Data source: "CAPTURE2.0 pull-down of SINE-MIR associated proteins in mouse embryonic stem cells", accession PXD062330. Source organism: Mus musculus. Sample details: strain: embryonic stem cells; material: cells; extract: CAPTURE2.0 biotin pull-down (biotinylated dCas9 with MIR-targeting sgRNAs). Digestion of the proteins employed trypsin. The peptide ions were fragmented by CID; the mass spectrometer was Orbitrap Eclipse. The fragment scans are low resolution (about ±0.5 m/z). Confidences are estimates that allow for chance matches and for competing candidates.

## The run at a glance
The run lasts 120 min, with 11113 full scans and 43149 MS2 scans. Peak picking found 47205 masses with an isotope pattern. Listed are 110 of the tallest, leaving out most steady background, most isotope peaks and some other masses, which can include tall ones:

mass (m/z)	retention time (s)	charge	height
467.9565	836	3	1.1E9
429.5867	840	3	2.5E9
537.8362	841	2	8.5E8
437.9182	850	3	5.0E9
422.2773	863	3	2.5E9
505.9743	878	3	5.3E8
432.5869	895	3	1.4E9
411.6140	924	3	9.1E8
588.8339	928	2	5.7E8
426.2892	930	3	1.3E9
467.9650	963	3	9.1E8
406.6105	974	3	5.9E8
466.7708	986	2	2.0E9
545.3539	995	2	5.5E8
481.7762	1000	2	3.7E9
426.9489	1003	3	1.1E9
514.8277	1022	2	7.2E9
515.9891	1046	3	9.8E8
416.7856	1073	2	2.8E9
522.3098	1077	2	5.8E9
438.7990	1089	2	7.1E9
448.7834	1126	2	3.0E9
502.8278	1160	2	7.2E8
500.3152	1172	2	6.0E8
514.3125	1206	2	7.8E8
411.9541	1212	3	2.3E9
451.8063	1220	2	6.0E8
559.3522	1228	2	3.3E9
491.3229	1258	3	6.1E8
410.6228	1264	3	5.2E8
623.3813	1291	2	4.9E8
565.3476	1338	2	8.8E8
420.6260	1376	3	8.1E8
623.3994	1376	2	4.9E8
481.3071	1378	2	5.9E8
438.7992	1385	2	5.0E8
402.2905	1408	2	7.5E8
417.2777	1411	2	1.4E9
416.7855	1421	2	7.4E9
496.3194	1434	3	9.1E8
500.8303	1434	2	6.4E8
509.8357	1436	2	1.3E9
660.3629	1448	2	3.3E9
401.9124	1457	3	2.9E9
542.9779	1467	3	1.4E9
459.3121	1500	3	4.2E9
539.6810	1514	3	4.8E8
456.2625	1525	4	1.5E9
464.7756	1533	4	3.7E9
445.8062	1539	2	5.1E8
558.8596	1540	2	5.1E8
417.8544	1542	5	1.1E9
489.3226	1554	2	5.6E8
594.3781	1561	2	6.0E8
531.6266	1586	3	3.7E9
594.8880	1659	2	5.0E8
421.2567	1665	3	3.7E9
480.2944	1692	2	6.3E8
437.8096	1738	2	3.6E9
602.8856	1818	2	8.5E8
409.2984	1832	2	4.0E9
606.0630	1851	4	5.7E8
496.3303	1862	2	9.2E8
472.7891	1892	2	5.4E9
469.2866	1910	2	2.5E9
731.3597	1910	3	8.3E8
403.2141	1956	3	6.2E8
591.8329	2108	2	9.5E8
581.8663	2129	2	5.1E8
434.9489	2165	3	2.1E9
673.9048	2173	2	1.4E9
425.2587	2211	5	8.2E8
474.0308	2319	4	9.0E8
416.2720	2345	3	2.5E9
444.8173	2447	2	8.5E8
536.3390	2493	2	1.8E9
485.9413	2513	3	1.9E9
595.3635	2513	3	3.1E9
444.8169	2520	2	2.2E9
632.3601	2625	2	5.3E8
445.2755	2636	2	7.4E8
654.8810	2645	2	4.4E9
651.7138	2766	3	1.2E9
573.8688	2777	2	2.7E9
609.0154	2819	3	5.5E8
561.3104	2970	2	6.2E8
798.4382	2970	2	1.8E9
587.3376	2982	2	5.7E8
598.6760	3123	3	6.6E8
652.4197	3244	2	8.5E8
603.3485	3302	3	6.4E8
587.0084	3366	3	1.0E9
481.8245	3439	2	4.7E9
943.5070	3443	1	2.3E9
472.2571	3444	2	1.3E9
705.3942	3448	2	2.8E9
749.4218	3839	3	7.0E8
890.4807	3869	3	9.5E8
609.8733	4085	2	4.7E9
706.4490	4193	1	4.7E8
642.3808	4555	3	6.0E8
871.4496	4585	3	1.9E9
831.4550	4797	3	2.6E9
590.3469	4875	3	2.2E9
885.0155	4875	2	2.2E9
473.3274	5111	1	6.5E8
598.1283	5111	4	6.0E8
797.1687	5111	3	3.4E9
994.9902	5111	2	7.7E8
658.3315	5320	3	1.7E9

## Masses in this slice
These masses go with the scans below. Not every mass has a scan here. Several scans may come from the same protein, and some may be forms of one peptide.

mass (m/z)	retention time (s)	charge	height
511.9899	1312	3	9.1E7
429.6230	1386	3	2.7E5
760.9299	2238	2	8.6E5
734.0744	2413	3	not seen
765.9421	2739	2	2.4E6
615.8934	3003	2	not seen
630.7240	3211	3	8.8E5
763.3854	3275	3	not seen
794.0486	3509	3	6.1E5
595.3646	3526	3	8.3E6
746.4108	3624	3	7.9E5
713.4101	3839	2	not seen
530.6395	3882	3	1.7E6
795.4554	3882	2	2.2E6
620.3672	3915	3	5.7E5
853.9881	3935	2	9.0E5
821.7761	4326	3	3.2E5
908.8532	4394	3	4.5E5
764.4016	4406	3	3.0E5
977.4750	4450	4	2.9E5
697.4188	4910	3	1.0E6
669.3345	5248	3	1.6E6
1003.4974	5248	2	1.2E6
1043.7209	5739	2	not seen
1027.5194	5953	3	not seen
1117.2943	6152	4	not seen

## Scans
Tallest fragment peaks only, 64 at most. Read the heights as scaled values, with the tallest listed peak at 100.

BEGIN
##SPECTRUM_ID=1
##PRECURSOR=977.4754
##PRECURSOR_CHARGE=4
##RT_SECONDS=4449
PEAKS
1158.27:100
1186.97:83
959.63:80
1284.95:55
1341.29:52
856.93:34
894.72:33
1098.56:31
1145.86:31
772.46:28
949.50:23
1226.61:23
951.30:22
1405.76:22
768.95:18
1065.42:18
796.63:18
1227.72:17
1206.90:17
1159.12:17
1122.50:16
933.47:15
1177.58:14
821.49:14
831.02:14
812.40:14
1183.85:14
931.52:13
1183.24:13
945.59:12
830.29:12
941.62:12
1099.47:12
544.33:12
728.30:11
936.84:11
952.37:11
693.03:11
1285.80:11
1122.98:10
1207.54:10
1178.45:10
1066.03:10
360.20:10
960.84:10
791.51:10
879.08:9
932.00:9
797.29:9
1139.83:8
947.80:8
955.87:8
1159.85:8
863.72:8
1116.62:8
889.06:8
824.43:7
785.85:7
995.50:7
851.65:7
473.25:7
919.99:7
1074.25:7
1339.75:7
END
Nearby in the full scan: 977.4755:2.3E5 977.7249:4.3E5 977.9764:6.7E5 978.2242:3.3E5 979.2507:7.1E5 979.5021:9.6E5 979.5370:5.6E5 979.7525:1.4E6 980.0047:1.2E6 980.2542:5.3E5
First choice: (+229.16)-AGPEADK(+229.16)EQAWDDEENAGPVLQFDYEALANR
Match confidence: near certain
Next best: none in contention
Peak identities:
m/z 360.20: y3+
m/z 473.25: y4+
m/z 544.33: y5+
m/z 951.30: y8+
m/z 1098.56: y9+
m/z 1339.75: y11+
m/z 693.03: b9++
m/z 821.49: b11++
m/z 879.08: b12++
m/z 1065.42: b15++
m/z 1122.50: b16++
m/z 1158.27: b17++
m/z 1186.97: b18++
m/z 1284.95: b20++
m/z 1341.29: b21++
m/z 933.47: y8-H2O+
m/z 1177.58: b18-H2O++
m/z 1226.61: y10+ or y21++
m/z 952.37: y8+ iso1
m/z 1099.47: y9+ iso1

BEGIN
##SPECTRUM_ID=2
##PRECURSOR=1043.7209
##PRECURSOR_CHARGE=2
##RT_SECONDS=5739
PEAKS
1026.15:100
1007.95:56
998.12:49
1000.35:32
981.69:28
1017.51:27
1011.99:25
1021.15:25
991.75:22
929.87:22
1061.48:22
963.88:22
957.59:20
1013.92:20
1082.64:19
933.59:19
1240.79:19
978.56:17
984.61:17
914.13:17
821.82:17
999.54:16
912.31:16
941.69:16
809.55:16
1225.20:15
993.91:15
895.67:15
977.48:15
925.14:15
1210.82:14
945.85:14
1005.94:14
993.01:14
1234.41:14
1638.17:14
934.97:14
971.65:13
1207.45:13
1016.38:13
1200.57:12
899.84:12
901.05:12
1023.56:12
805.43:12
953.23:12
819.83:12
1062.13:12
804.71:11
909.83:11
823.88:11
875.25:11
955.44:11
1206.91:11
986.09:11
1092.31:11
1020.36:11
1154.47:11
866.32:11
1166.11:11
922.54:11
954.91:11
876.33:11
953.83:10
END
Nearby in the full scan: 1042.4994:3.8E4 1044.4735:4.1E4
First choice: unassigned

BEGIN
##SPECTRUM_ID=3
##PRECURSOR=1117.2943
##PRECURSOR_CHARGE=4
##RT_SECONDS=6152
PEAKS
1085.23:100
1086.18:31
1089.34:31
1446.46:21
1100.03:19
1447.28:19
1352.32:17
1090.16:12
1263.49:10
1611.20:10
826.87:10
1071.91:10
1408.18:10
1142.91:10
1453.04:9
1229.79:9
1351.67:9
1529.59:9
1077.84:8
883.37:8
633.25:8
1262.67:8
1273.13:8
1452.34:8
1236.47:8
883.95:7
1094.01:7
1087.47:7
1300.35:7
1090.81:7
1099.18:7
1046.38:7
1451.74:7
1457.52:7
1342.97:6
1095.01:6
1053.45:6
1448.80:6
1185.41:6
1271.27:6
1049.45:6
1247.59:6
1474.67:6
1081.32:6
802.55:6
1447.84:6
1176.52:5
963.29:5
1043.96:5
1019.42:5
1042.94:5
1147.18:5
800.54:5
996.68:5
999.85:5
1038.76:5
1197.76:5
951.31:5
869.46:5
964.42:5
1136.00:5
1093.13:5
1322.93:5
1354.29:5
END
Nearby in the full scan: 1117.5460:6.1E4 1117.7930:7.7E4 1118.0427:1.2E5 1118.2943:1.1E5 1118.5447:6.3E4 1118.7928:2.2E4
First choice: no confident match

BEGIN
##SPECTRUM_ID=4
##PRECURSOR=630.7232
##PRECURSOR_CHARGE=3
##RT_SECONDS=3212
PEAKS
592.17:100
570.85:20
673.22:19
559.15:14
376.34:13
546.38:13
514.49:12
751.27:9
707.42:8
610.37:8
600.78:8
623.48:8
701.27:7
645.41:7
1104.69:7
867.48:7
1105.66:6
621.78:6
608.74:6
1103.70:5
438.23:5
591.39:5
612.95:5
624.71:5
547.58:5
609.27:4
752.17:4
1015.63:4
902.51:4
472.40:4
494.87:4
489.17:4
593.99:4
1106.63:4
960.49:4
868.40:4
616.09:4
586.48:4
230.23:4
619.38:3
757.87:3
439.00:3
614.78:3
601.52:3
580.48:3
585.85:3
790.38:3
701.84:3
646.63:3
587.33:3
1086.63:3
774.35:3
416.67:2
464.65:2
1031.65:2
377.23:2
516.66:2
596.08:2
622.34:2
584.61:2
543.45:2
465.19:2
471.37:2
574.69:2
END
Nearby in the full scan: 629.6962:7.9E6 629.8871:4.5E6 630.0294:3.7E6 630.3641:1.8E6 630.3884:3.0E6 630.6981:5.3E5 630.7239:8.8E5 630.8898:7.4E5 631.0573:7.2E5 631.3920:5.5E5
First choice: (+229.16)-QVIHPALQEVGLK(+229.16)
Match confidence: near certain
Next best: none in contention
Peak identities:
m/z 376.34: y1+
m/z 546.38: y3+
m/z 645.41: y4+
m/z 902.51: y6+
m/z 1015.63: y7+
m/z 1086.63: y8+
m/z 592.17: y9++
m/z 707.42: b4+
m/z 438.23: b6++
m/z 494.87: b7++
m/z 559.15: b8++
m/z 623.48: b9++
m/z 673.22: b10++
m/z 471.37: y2-H2O+
m/z 377.23: y1+ iso1

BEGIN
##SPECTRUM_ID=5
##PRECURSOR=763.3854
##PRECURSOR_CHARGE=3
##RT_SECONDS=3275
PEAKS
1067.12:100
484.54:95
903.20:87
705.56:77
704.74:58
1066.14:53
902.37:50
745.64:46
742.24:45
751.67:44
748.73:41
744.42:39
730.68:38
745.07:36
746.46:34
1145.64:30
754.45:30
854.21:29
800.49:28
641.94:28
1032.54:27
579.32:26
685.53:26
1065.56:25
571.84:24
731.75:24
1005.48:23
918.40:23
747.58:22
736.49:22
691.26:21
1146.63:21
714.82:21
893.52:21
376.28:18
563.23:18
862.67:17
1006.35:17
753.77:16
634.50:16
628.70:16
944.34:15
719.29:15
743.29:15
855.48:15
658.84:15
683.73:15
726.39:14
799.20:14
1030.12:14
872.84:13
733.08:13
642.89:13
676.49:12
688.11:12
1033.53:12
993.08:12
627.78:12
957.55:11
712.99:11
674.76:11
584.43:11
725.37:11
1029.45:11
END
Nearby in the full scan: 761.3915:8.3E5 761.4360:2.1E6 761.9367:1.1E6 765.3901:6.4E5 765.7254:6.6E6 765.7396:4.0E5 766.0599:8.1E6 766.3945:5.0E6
First choice: (+229.16)-LTEGEGSEIHSGDFDPVLR as its M+1 isotope
Match confidence: likely
Next best: none in contention
Peak identities:
m/z 484.54: y4+
m/z 746.46: y6+
m/z 918.40: y8+
m/z 1005.48: y9+
m/z 571.84: y10++
m/z 628.70: y11++
m/z 736.49: y13++
m/z 1032.54: b8+
m/z 1145.64: b9+
m/z 641.94: b10++
m/z 685.53: b11++
m/z 902.37: b15++
m/z 676.49: b11-H2O++
m/z 893.52: b15-H2O++
m/z 1006.35: y9+ iso1
m/z 1033.53: b8+ iso1
m/z 1146.63: b9+ iso1

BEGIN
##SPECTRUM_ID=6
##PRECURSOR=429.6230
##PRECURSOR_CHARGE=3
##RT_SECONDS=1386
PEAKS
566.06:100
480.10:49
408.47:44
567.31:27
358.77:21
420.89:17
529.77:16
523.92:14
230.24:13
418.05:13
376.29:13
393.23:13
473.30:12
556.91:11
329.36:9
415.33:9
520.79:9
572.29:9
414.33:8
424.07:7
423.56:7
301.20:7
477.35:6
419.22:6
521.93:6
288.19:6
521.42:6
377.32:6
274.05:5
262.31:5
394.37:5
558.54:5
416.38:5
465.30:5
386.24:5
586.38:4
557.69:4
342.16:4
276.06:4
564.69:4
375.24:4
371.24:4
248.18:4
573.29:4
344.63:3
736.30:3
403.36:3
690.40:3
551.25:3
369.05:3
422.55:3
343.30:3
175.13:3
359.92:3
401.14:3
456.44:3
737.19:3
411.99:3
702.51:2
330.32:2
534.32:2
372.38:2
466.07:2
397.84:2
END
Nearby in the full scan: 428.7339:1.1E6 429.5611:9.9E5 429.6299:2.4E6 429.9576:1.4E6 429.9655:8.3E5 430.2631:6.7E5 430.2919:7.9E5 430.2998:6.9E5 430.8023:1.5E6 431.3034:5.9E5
First choice: (+229.16)-VK(+229.16)EILAR
Match confidence: toss-up
Next best: (+229.16)-LLK(+229.16)DALR - long shot
The fragments do not clearly separate these candidates.
Peak identities, taking the likeliest candidate:
m/z 175.13: y1+
m/z 480.10: y6++
m/z 329.36: b1+
m/z 408.47: b3++
m/z 556.91: b6++

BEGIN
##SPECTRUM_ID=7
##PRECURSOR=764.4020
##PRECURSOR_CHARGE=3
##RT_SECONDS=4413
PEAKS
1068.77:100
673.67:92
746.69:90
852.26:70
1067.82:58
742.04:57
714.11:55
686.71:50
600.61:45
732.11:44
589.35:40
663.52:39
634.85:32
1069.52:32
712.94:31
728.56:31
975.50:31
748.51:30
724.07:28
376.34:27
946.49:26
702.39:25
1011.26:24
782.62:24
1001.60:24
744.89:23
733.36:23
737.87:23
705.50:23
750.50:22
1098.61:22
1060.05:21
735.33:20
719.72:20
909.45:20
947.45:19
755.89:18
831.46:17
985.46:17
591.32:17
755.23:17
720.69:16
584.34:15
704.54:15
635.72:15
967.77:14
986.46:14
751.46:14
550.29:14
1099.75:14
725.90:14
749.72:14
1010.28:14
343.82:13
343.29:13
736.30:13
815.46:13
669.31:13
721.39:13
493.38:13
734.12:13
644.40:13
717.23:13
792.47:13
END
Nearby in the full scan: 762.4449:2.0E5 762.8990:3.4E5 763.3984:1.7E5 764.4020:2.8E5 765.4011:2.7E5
First choice: (+229.16)-LMDLEDC(+57.02)ALWEGK(+229.16)PR
Match confidence: near certain
Next best: none in contention
Peak identities:
m/z 343.82: y4++
m/z 815.46: y5+
m/z 1001.60: y6+
m/z 673.67: y9++
m/z 852.26: y12++
m/z 909.45: y13++
m/z 343.29: b1+
m/z 702.39: b4+
m/z 831.46: b5+
m/z 946.49: b6+
m/z 589.35: b3+ or b8++
m/z 947.45: b6+ iso1

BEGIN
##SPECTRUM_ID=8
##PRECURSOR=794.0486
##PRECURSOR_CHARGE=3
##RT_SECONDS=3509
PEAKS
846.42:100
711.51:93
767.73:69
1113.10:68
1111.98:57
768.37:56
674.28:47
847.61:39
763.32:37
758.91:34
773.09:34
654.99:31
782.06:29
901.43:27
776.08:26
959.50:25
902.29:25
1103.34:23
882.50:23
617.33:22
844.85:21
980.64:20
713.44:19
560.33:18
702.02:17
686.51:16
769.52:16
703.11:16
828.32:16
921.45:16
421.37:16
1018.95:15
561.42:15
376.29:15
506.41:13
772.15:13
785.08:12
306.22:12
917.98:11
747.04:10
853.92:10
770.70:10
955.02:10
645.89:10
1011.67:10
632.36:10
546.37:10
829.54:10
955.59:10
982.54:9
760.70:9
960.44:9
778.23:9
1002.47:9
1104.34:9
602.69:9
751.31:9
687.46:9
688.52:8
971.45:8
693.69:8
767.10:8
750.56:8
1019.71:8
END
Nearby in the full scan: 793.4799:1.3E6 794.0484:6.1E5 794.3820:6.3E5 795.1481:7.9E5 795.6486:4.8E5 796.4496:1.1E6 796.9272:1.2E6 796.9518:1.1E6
First choice: (+229.16)-TTEAMGTGSGEGLLGDGPVDMR
Match confidence: near certain
Next best: none in contention
Peak identities:
m/z 306.22: y2+
m/z 617.33: y5+
m/z 674.28: y6+
m/z 846.42: y8+
m/z 959.50: y9+
m/z 702.02: y14++
m/z 632.36: b4+
m/z 763.32: b5+
m/z 921.45: b7+
m/z 654.99: b12++
m/z 711.51: b13++
m/z 767.73: b14++
m/z 853.92: b16++
m/z 882.50: b17++
m/z 980.64: b19++
m/z 758.91: b14-H2O++
m/z 847.61: y8+ iso1

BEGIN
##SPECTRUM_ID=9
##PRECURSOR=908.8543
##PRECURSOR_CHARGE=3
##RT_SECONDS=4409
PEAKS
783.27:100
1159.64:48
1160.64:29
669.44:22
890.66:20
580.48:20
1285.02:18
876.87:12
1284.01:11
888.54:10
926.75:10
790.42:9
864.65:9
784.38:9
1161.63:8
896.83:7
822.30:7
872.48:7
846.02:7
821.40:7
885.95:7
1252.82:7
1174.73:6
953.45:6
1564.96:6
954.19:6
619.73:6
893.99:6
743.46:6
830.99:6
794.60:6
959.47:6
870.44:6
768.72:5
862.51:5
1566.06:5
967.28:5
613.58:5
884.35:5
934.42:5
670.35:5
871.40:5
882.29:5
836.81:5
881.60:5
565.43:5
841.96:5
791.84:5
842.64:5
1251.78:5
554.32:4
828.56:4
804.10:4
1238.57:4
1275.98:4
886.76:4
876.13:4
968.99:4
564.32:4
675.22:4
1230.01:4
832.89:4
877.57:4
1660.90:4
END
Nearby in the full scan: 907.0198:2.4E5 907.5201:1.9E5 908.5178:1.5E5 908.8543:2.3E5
First choice: (+229.16)-VANVPNTSLLVNIPQPTAASMK(+229.16) as its M+1 isotope
Match confidence: toss-up
Next best: none in contention
Peak identities:
m/z 934.42: y7+
m/z 1159.64: y9+
m/z 580.48: y9++
m/z 743.46: y12++
m/z 613.58: b4+
m/z 669.44: b11++
m/z 1564.96: b13+
m/z 783.27: b13++
m/z 1174.73: b21++
m/z 1160.64: y9+ iso1
m/z 1566.06: b13+ iso1

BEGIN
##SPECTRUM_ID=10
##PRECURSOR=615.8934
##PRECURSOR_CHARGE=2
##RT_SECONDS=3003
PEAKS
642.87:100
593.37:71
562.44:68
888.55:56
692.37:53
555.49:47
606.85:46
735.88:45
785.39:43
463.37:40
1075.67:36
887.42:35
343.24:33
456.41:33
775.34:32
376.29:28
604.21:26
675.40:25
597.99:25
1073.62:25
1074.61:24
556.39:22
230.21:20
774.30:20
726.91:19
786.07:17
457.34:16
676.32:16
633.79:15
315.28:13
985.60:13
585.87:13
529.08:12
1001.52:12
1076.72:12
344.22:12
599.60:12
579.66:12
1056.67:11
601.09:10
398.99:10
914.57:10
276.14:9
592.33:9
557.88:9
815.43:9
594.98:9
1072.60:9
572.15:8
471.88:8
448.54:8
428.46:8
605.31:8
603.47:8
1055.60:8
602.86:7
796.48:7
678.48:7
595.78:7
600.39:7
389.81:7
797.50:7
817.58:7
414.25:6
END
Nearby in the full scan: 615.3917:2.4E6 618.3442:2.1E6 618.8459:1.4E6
First choice: (+229.16)-NLVLGEK(+229.16)
Match confidence: toss-up
Next best: (+229.16)-LNVPTTK(+229.16) - long shot; (+229.16)-INVGEIK(+229.16) - long shot; (+229.16)-LLVATSVAAR as its M+1 isotope - long shot
The fragments do not clearly separate these candidates.
Peak identities, taking the likeliest candidate:
m/z 376.29: y1+
m/z 562.44: y3+
m/z 675.40: y4+
m/z 774.30: y5+
m/z 887.42: y6+
m/z 606.85: parent-H2O++

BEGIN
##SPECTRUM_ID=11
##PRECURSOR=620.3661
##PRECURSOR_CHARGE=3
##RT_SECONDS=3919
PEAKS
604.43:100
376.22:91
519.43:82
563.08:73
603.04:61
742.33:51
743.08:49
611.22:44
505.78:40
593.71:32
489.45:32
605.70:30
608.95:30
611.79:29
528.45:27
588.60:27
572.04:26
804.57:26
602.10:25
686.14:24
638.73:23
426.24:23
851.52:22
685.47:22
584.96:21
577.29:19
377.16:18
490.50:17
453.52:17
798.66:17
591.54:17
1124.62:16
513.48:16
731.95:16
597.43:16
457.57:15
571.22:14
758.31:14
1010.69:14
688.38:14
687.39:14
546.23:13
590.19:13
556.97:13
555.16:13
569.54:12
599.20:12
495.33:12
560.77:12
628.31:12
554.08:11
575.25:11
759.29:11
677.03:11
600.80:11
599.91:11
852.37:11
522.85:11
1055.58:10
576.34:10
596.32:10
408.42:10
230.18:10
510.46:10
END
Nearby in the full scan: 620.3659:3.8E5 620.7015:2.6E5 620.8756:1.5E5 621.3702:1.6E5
First choice: (+229.16)-LNSVDPTVSIDLK(+229.16)
Match confidence: near certain
Next best: none in contention
Peak identities:
m/z 376.22: y1+
m/z 489.45: y2+
m/z 604.43: y3+
m/z 804.57: y5+
m/z 608.95: y9++
m/z 1055.58: b8+
m/z 528.45: b8++
m/z 572.04: b9++
m/z 628.31: b10++
m/z 686.14: b11++
m/z 742.33: b12++
m/z 519.43: b8-H2O++
m/z 563.08: b9-H2O++
m/z 677.03: b11-H2O++
m/z 377.16: y1+ iso1

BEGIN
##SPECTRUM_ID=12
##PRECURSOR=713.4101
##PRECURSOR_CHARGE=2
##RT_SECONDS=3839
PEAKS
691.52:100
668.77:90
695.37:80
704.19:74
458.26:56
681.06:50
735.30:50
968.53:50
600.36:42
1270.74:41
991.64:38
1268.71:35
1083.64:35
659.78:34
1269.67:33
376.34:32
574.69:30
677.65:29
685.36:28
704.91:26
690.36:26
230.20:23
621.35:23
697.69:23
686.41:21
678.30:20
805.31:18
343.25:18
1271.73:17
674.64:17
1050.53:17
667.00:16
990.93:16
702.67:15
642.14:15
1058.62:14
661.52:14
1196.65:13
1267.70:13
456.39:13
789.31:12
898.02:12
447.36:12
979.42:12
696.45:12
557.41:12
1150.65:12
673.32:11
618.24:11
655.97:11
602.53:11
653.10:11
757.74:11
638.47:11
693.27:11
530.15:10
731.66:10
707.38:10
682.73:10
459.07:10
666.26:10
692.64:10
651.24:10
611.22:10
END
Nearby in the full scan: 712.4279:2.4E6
First choice: (+229.16)-IDYNPFAK(+229.16)
Match confidence: near certain
Next best: none in contention
Peak identities:
m/z 376.34: y1+
m/z 447.36: y2+
m/z 691.52: y4+
m/z 805.31: y5+
m/z 968.53: y6+
m/z 1083.64: y7+
m/z 343.25: b1+
m/z 458.26: b2+
m/z 621.35: b3+
m/z 735.30: b4+
m/z 979.42: b6+
m/z 1050.53: b7+
m/z 704.19: parent-H2O++
m/z 459.07: b2+ iso1
m/z 692.64: y4+ iso1

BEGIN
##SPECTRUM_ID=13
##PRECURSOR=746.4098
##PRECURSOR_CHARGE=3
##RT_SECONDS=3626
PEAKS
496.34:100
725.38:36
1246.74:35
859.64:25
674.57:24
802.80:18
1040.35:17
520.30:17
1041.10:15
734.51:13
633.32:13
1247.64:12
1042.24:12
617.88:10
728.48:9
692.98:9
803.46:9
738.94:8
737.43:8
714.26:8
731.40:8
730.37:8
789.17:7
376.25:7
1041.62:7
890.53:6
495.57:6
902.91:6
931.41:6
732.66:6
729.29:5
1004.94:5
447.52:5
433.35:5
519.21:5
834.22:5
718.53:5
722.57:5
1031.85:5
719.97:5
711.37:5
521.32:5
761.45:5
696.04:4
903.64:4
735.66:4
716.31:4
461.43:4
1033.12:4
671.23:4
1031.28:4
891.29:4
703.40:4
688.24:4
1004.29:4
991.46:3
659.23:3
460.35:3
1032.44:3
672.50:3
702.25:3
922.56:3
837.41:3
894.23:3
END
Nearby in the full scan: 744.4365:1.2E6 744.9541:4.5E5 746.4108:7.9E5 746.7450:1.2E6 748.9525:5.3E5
First choice: (+229.16)-C(+57.02)EK(+229.16)N(+0.98)GWLEQISGK(+229.16)
Match confidence: near certain
Next best: none in contention
Peak identities:
m/z 376.25: y1+
m/z 433.35: y2+
m/z 520.30: y3+
m/z 633.32: y4+
m/z 761.45: y5+
m/z 890.53: y6+
m/z 1246.74: y9+
m/z 519.21: b2+
m/z 991.46: b4+
m/z 496.34: b4++
m/z 617.88: b6++
m/z 674.57: b7++
m/z 738.94: b8++
m/z 802.80: b9++
m/z 859.64: b10++
m/z 902.91: b11++
m/z 521.32: y3+ iso1
m/z 1247.64: y9+ iso1

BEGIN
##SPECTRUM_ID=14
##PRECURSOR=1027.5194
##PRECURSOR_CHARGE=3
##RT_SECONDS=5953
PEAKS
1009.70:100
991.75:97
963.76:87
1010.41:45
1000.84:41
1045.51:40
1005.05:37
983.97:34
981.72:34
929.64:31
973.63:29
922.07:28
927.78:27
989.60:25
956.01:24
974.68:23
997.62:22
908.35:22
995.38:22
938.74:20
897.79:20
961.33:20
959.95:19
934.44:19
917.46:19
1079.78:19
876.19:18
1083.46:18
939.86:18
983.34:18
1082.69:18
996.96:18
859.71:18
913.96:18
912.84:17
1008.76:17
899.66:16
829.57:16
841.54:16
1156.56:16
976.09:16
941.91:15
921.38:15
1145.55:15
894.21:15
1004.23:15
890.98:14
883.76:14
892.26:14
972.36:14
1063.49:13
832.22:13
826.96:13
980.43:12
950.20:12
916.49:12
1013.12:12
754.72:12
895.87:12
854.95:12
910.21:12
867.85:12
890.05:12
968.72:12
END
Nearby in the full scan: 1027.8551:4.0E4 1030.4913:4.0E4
First choice: no reliable match

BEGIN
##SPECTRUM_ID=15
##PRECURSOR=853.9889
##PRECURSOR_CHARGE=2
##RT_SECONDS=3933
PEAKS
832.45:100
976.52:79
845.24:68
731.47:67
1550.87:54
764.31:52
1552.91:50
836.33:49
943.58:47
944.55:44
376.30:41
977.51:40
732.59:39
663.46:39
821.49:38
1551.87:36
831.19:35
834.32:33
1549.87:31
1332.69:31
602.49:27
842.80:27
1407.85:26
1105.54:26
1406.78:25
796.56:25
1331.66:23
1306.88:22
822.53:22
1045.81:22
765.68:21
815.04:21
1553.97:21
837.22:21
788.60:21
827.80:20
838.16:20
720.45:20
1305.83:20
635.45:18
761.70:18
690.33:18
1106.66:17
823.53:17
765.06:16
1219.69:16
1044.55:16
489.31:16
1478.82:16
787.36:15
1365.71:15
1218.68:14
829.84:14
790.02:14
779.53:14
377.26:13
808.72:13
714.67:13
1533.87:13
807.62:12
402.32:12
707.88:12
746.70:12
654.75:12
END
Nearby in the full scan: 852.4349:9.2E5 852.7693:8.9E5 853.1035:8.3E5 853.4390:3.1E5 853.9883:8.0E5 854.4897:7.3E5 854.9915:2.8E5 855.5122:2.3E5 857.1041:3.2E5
First choice: (+229.16)-ATGGFTPDELLK(+229.16)
Match confidence: near certain
Next best: none in contention
Peak identities:
m/z 376.30: y1+
m/z 489.31: y2+
m/z 602.49: y3+
m/z 731.47: y4+
m/z 943.58: y6+
m/z 1044.55: y7+
m/z 1305.83: y10+
m/z 1406.78: y11+
m/z 402.32: b2+
m/z 663.46: b5+
m/z 764.31: b6+
m/z 976.52: b8+
m/z 1105.54: b9+
m/z 1218.68: b10+
m/z 1331.66: b11+
m/z 635.45: a5+
m/z 845.24: parent-H2O++
m/z 377.26: y1+ iso1
m/z 732.59: y4+ iso1
m/z 977.51: b8+ iso1
m/z 1106.66: b9+ iso1
m/z 1407.85: y11+ iso1

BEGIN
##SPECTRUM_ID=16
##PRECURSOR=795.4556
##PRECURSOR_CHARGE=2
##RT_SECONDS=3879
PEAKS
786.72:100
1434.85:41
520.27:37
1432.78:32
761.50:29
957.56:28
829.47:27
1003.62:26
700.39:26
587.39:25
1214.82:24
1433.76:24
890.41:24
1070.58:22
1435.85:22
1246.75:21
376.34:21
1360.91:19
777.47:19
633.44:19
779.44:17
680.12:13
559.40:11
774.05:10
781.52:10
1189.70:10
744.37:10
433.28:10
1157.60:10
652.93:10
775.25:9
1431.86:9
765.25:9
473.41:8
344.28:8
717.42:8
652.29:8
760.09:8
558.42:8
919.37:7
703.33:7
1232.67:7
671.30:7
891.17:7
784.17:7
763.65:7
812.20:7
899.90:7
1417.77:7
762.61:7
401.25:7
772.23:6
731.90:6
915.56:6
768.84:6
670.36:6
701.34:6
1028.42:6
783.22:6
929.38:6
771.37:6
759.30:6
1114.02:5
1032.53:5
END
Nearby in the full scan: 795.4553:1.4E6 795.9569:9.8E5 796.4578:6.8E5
Relative to scan 13, the neutral mass is about 647.31 Da lighter. The peaks in common include scan 13's y1+, y2+, y3+, y4+, y5+, y6+ and y9+. Moved by the same mass: that scan's b4+ to 344.28 (b1+ here).
First choice: (+229.16)-NGWLEQISGK(+229.16)
Match confidence: near certain
Next best: none in contention
Peak identities:
m/z 376.34: y1+
m/z 433.28: y2+
m/z 520.27: y3+
m/z 633.44: y4+
m/z 761.50: y5+
m/z 890.41: y6+
m/z 1003.62: y7+
m/z 1189.70: y8+
m/z 1246.75: y9+
m/z 344.28: b1+
m/z 401.25: b2+
m/z 587.39: b3+
m/z 700.39: b4+
m/z 829.47: b5+
m/z 957.56: b6+
m/z 1070.58: b7+
m/z 1157.60: b8+
m/z 559.40: a3+
m/z 786.72: parent-H2O++
m/z 701.34: b4+ iso1
m/z 762.61: y5+ iso1

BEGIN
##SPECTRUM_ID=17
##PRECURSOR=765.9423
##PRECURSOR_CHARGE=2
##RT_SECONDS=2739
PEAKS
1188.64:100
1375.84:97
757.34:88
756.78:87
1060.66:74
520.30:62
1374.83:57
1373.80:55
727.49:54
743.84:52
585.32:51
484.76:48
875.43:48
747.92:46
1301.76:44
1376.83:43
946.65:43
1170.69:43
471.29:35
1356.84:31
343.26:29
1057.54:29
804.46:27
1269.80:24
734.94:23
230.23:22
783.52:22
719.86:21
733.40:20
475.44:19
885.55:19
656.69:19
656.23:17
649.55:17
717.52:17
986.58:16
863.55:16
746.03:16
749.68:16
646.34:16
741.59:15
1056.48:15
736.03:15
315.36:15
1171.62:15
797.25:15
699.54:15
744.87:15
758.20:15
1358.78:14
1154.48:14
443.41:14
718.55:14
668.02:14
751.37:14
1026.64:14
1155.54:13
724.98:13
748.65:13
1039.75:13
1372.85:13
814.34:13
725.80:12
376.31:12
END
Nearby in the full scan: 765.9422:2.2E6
First choice: (+229.16)-LQNAASATALVSR
Match confidence: near certain
Next best: none in contention
Peak identities:
m/z 646.34: y6+
m/z 717.52: y7+
m/z 804.46: y8+
m/z 875.43: y9+
m/z 946.65: y10+
m/z 1060.66: y11+
m/z 1188.64: y12+
m/z 343.26: b1+
m/z 471.29: b2+
m/z 585.32: b3+
m/z 727.49: b5+
m/z 814.34: b6+
m/z 885.55: b7+
m/z 986.58: b8+
m/z 1057.54: b9+
m/z 1170.69: b10+
m/z 1269.80: b11+
m/z 1356.84: b12+
m/z 315.36: a1+
m/z 443.41: a2+
m/z 699.54: a5+
m/z 757.34: parent-H2O++

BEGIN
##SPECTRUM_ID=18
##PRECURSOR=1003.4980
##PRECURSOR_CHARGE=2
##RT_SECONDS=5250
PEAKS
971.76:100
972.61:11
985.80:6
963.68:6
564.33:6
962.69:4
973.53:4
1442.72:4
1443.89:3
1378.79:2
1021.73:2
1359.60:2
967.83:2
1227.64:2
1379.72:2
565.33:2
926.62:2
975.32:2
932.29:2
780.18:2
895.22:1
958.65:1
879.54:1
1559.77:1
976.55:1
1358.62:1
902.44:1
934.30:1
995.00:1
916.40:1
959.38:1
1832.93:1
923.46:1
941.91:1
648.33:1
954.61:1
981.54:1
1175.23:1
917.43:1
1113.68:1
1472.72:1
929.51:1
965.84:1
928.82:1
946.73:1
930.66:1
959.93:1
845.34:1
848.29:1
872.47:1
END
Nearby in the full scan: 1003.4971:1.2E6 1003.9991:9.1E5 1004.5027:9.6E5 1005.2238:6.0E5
First choice: (+229.16)-AM(+15.99)SIMNSFVTDIFER
Match confidence: very likely
Next best: none in contention
Peak identities:
m/z 564.33: y4+
m/z 1227.64: y10+
m/z 1442.72: b11+
m/z 962.69: b7-H2O+
m/z 963.68: b7-NH3+
m/z 565.33: y4+ iso1
m/z 1443.89: b11+ iso1

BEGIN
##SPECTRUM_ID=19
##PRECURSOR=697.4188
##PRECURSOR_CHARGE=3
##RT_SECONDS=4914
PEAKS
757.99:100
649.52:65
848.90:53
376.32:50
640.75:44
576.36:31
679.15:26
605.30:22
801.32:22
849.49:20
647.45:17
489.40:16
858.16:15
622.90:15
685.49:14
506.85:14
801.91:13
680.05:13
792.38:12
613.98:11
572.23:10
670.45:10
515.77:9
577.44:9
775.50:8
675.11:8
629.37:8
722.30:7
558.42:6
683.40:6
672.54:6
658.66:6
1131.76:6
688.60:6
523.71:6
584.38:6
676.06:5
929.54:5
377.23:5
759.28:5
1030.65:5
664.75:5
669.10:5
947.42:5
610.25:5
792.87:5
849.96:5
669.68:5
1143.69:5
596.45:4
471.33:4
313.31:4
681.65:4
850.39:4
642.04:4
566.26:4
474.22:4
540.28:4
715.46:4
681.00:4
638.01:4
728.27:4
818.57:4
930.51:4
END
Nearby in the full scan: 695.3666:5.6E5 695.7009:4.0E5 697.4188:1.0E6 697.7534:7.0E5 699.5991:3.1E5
First choice: (+229.16)-ADVSLTTLLTAQASLK(+229.16)
Match confidence: near certain
Next best: none in contention
Peak identities:
m/z 376.32: y1+
m/z 489.40: y2+
m/z 576.36: y3+
m/z 647.45: y4+
m/z 775.50: y5+
m/z 638.01: y10++
m/z 688.60: y11++
m/z 715.46: b5+
m/z 1030.65: b8+
m/z 515.77: b8++
m/z 1143.69: b9+
m/z 572.23: b9++
m/z 622.90: b10++
m/z 757.99: b13++
m/z 801.32: b14++
m/z 858.16: b15++
m/z 471.33: y2-H2O+
m/z 558.42: y3-H2O+
m/z 929.54: y7-H2O+
m/z 584.38: b4-H2O+
m/z 506.85: b8-H2O++
m/z 613.98: b10-H2O++
m/z 649.52: b11-H2O++
m/z 792.38: b14-H2O++
m/z 848.90: b15-H2O++
m/z 377.23: y1+ iso1
m/z 577.44: y3+ iso1
m/z 930.51: y7-H2O+ iso1

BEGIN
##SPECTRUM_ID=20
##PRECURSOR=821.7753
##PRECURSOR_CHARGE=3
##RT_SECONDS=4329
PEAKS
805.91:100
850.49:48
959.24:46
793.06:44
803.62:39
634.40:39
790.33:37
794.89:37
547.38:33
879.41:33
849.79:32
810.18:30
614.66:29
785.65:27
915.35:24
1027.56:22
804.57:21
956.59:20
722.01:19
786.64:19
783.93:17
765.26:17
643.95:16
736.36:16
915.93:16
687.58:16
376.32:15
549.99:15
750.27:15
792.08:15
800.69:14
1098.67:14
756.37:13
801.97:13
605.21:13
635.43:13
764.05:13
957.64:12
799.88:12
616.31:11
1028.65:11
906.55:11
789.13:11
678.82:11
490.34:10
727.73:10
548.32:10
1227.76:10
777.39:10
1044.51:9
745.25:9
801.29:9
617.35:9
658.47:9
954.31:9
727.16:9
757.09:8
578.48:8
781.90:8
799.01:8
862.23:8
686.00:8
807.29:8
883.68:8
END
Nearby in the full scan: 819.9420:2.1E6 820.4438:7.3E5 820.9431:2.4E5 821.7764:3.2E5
First choice: (+229.16)-IVNVTSLAAEEDLGGMSGNK(+229.16)
Match confidence: near certain
Next best: none in contention
Peak identities:
m/z 376.32: y1+
m/z 490.34: y2+
m/z 547.38: y3+
m/z 634.40: y4+
m/z 765.26: y5+
m/z 879.41: y7+
m/z 756.37: b5+
m/z 956.59: b7+
m/z 1027.56: b8+
m/z 1098.67: b9+
m/z 1227.76: b10+
m/z 614.66: b10++
m/z 678.82: b11++
m/z 736.36: b12++
m/z 793.06: b13++
m/z 849.79: b15++
m/z 959.24: b17++
m/z 1044.51: b19++
m/z 616.31: y4-H2O+
m/z 548.32: y3+ iso1
m/z 635.43: y4+ iso1
m/z 957.64: b7+ iso1
m/z 1028.65: b8+ iso1

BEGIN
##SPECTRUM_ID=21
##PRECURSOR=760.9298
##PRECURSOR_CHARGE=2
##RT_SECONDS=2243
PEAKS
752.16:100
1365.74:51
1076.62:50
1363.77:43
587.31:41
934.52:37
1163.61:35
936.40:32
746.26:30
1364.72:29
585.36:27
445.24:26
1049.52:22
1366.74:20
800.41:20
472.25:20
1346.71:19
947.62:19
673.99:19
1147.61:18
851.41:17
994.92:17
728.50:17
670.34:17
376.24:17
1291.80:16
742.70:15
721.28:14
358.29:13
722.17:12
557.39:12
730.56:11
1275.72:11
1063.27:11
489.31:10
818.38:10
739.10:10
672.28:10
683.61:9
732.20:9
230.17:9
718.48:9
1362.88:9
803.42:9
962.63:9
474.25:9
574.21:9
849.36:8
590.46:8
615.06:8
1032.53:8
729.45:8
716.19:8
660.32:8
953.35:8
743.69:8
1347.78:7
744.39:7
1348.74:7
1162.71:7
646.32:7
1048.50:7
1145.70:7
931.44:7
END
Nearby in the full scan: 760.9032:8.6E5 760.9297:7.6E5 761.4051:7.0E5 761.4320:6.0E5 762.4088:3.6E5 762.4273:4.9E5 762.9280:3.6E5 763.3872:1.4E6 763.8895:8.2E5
First choice: (+229.16)-ELDSEQTLK(+229.16)
Match confidence: near certain
Next best: none in contention
Peak identities:
m/z 376.24: y1+
m/z 489.31: y2+
m/z 590.46: y3+
m/z 718.48: y4+
m/z 934.52: y6+
m/z 1049.52: y7+
m/z 1162.71: y8+
m/z 472.25: b2+
m/z 587.31: b3+
m/z 803.42: b5+
m/z 931.44: b6+
m/z 358.29: y1-H2O+
m/z 646.32: a4+
m/z 1032.53: b7+ or y7-NH3+
m/z 752.16: parent-H2O++

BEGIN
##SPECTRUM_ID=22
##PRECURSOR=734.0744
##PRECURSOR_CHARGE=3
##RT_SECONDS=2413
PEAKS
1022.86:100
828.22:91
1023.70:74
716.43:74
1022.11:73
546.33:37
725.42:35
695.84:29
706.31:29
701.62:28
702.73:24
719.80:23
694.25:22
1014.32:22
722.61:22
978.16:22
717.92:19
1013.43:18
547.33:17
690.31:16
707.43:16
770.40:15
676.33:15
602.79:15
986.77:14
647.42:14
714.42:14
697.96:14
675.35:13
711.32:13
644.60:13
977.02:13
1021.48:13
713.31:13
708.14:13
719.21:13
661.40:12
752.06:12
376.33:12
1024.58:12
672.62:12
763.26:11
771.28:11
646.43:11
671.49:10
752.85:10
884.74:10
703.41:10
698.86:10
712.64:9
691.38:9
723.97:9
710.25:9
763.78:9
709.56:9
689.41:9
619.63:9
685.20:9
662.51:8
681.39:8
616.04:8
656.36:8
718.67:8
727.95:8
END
First choice: (+229.16)-GSTAESFSGK(+229.16)EDLGK(+229.16)
Match confidence: near certain
Next best: none in contention
Peak identities:
m/z 376.33: y1+
m/z 661.40: y4+
m/z 602.79: y7++
m/z 646.43: y8++
m/z 763.78: y10++
m/z 675.35: b5+
m/z 770.40: b11++
m/z 884.74: b13++
m/z 546.33: y3+ or b4+
m/z 828.22: y11++ or b12++

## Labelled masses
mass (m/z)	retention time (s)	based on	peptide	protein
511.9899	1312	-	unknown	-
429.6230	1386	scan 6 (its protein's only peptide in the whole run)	(+229.16)-VK(+229.16)EILAR (only a guess)	Hmg20b, if the peptide is right (rests on one peptide)
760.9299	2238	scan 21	(+229.16)-ELDSEQTLK(+229.16)	Mga
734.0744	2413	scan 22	(+229.16)-GSTAESFSGK(+229.16)EDLGK(+229.16)	Mga
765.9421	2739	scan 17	(+229.16)-LQNAASATALVSR	Gatad2a
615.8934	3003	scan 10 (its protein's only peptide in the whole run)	(+229.16)-NLVLGEK(+229.16) (uncertain)	Mettl17, if the peptide is right (rests on one peptide)
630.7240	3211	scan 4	(+229.16)-QVIHPALQEVGLK(+229.16)	Mga
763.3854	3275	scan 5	(+229.16)-LTEGEGSEIHSGDFDPVLR as its M+1 isotope (uncertain)	Mga, if the peptide is right
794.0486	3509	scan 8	(+229.16)-TTEAMGTGSGEGLLGDGPVDMR	Gatad2a
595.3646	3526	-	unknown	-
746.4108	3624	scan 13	(+229.16)-C(+57.02)EK(+229.16)N(+0.98)GWLEQISGK(+229.16)	Hp1bp3
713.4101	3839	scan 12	(+229.16)-IDYNPFAK(+229.16)	Mga
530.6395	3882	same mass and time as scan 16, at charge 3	(+229.16)-NGWLEQISGK(+229.16)	Hp1bp3
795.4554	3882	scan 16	(+229.16)-NGWLEQISGK(+229.16)	Hp1bp3
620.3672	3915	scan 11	(+229.16)-LNSVDPTVSIDLK(+229.16)	Mga
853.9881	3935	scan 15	(+229.16)-ATGGFTPDELLK(+229.16)	Rrp1
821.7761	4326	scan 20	(+229.16)-IVNVTSLAAEEDLGGMSGNK(+229.16)	Mga
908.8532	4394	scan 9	(+229.16)-VANVPNTSLLVNIPQPTAASMK(+229.16) as its M+1 isotope (uncertain)	Gatad2a, if the peptide is right
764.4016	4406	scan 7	(+229.16)-LMDLEDC(+57.02)ALWEGK(+229.16)PR	Mga
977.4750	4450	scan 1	(+229.16)-AGPEADK(+229.16)EQAWDDEENAGPVLQFDYEALANR	Rrp1
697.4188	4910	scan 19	(+229.16)-ADVSLTTLLTAQASLK(+229.16)	Mga
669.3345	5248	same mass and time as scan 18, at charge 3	(+229.16)-AM(+15.99)SIMNSFVTDIFER	H2bc1
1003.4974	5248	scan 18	(+229.16)-AM(+15.99)SIMNSFVTDIFER	H2bc1
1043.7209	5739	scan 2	unknown	-
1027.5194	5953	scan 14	unknown	-
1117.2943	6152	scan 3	unknown	-

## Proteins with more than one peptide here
- Scans 1 and 15: 2 peptides of Ribosomal RNA processing protein 1 homolog A (Rrp1, P56183). These scans cover residues 43-54 and 332-362 of its 494 residues.
- Scans 4, 7, 11, 12, 19, 20, 21 and 22: 8 peptides of MAX gene-associated protein (Mga, A2AWL7). These scans cover residues 249-256, 568-582, 718-743, 992-1006, 1014-1029, 1276-1284 and 2590-2609 of its 3003 residues. Scan 5 may belong here too.
- Scans 8 and 17: 2 peptides of Transcriptional repressor p66 alpha (Gatad2a, Q8CHY6). These scans cover residues 61-82 and 548-560 of its 629 residues. Scan 9 may belong here too.
- Scans 13 and 16: 2 peptides of Heterochromatin protein 1-binding protein 3 (Hp1bp3, Q3TEA8). These scans cover residues 391-403 of its 554 residues.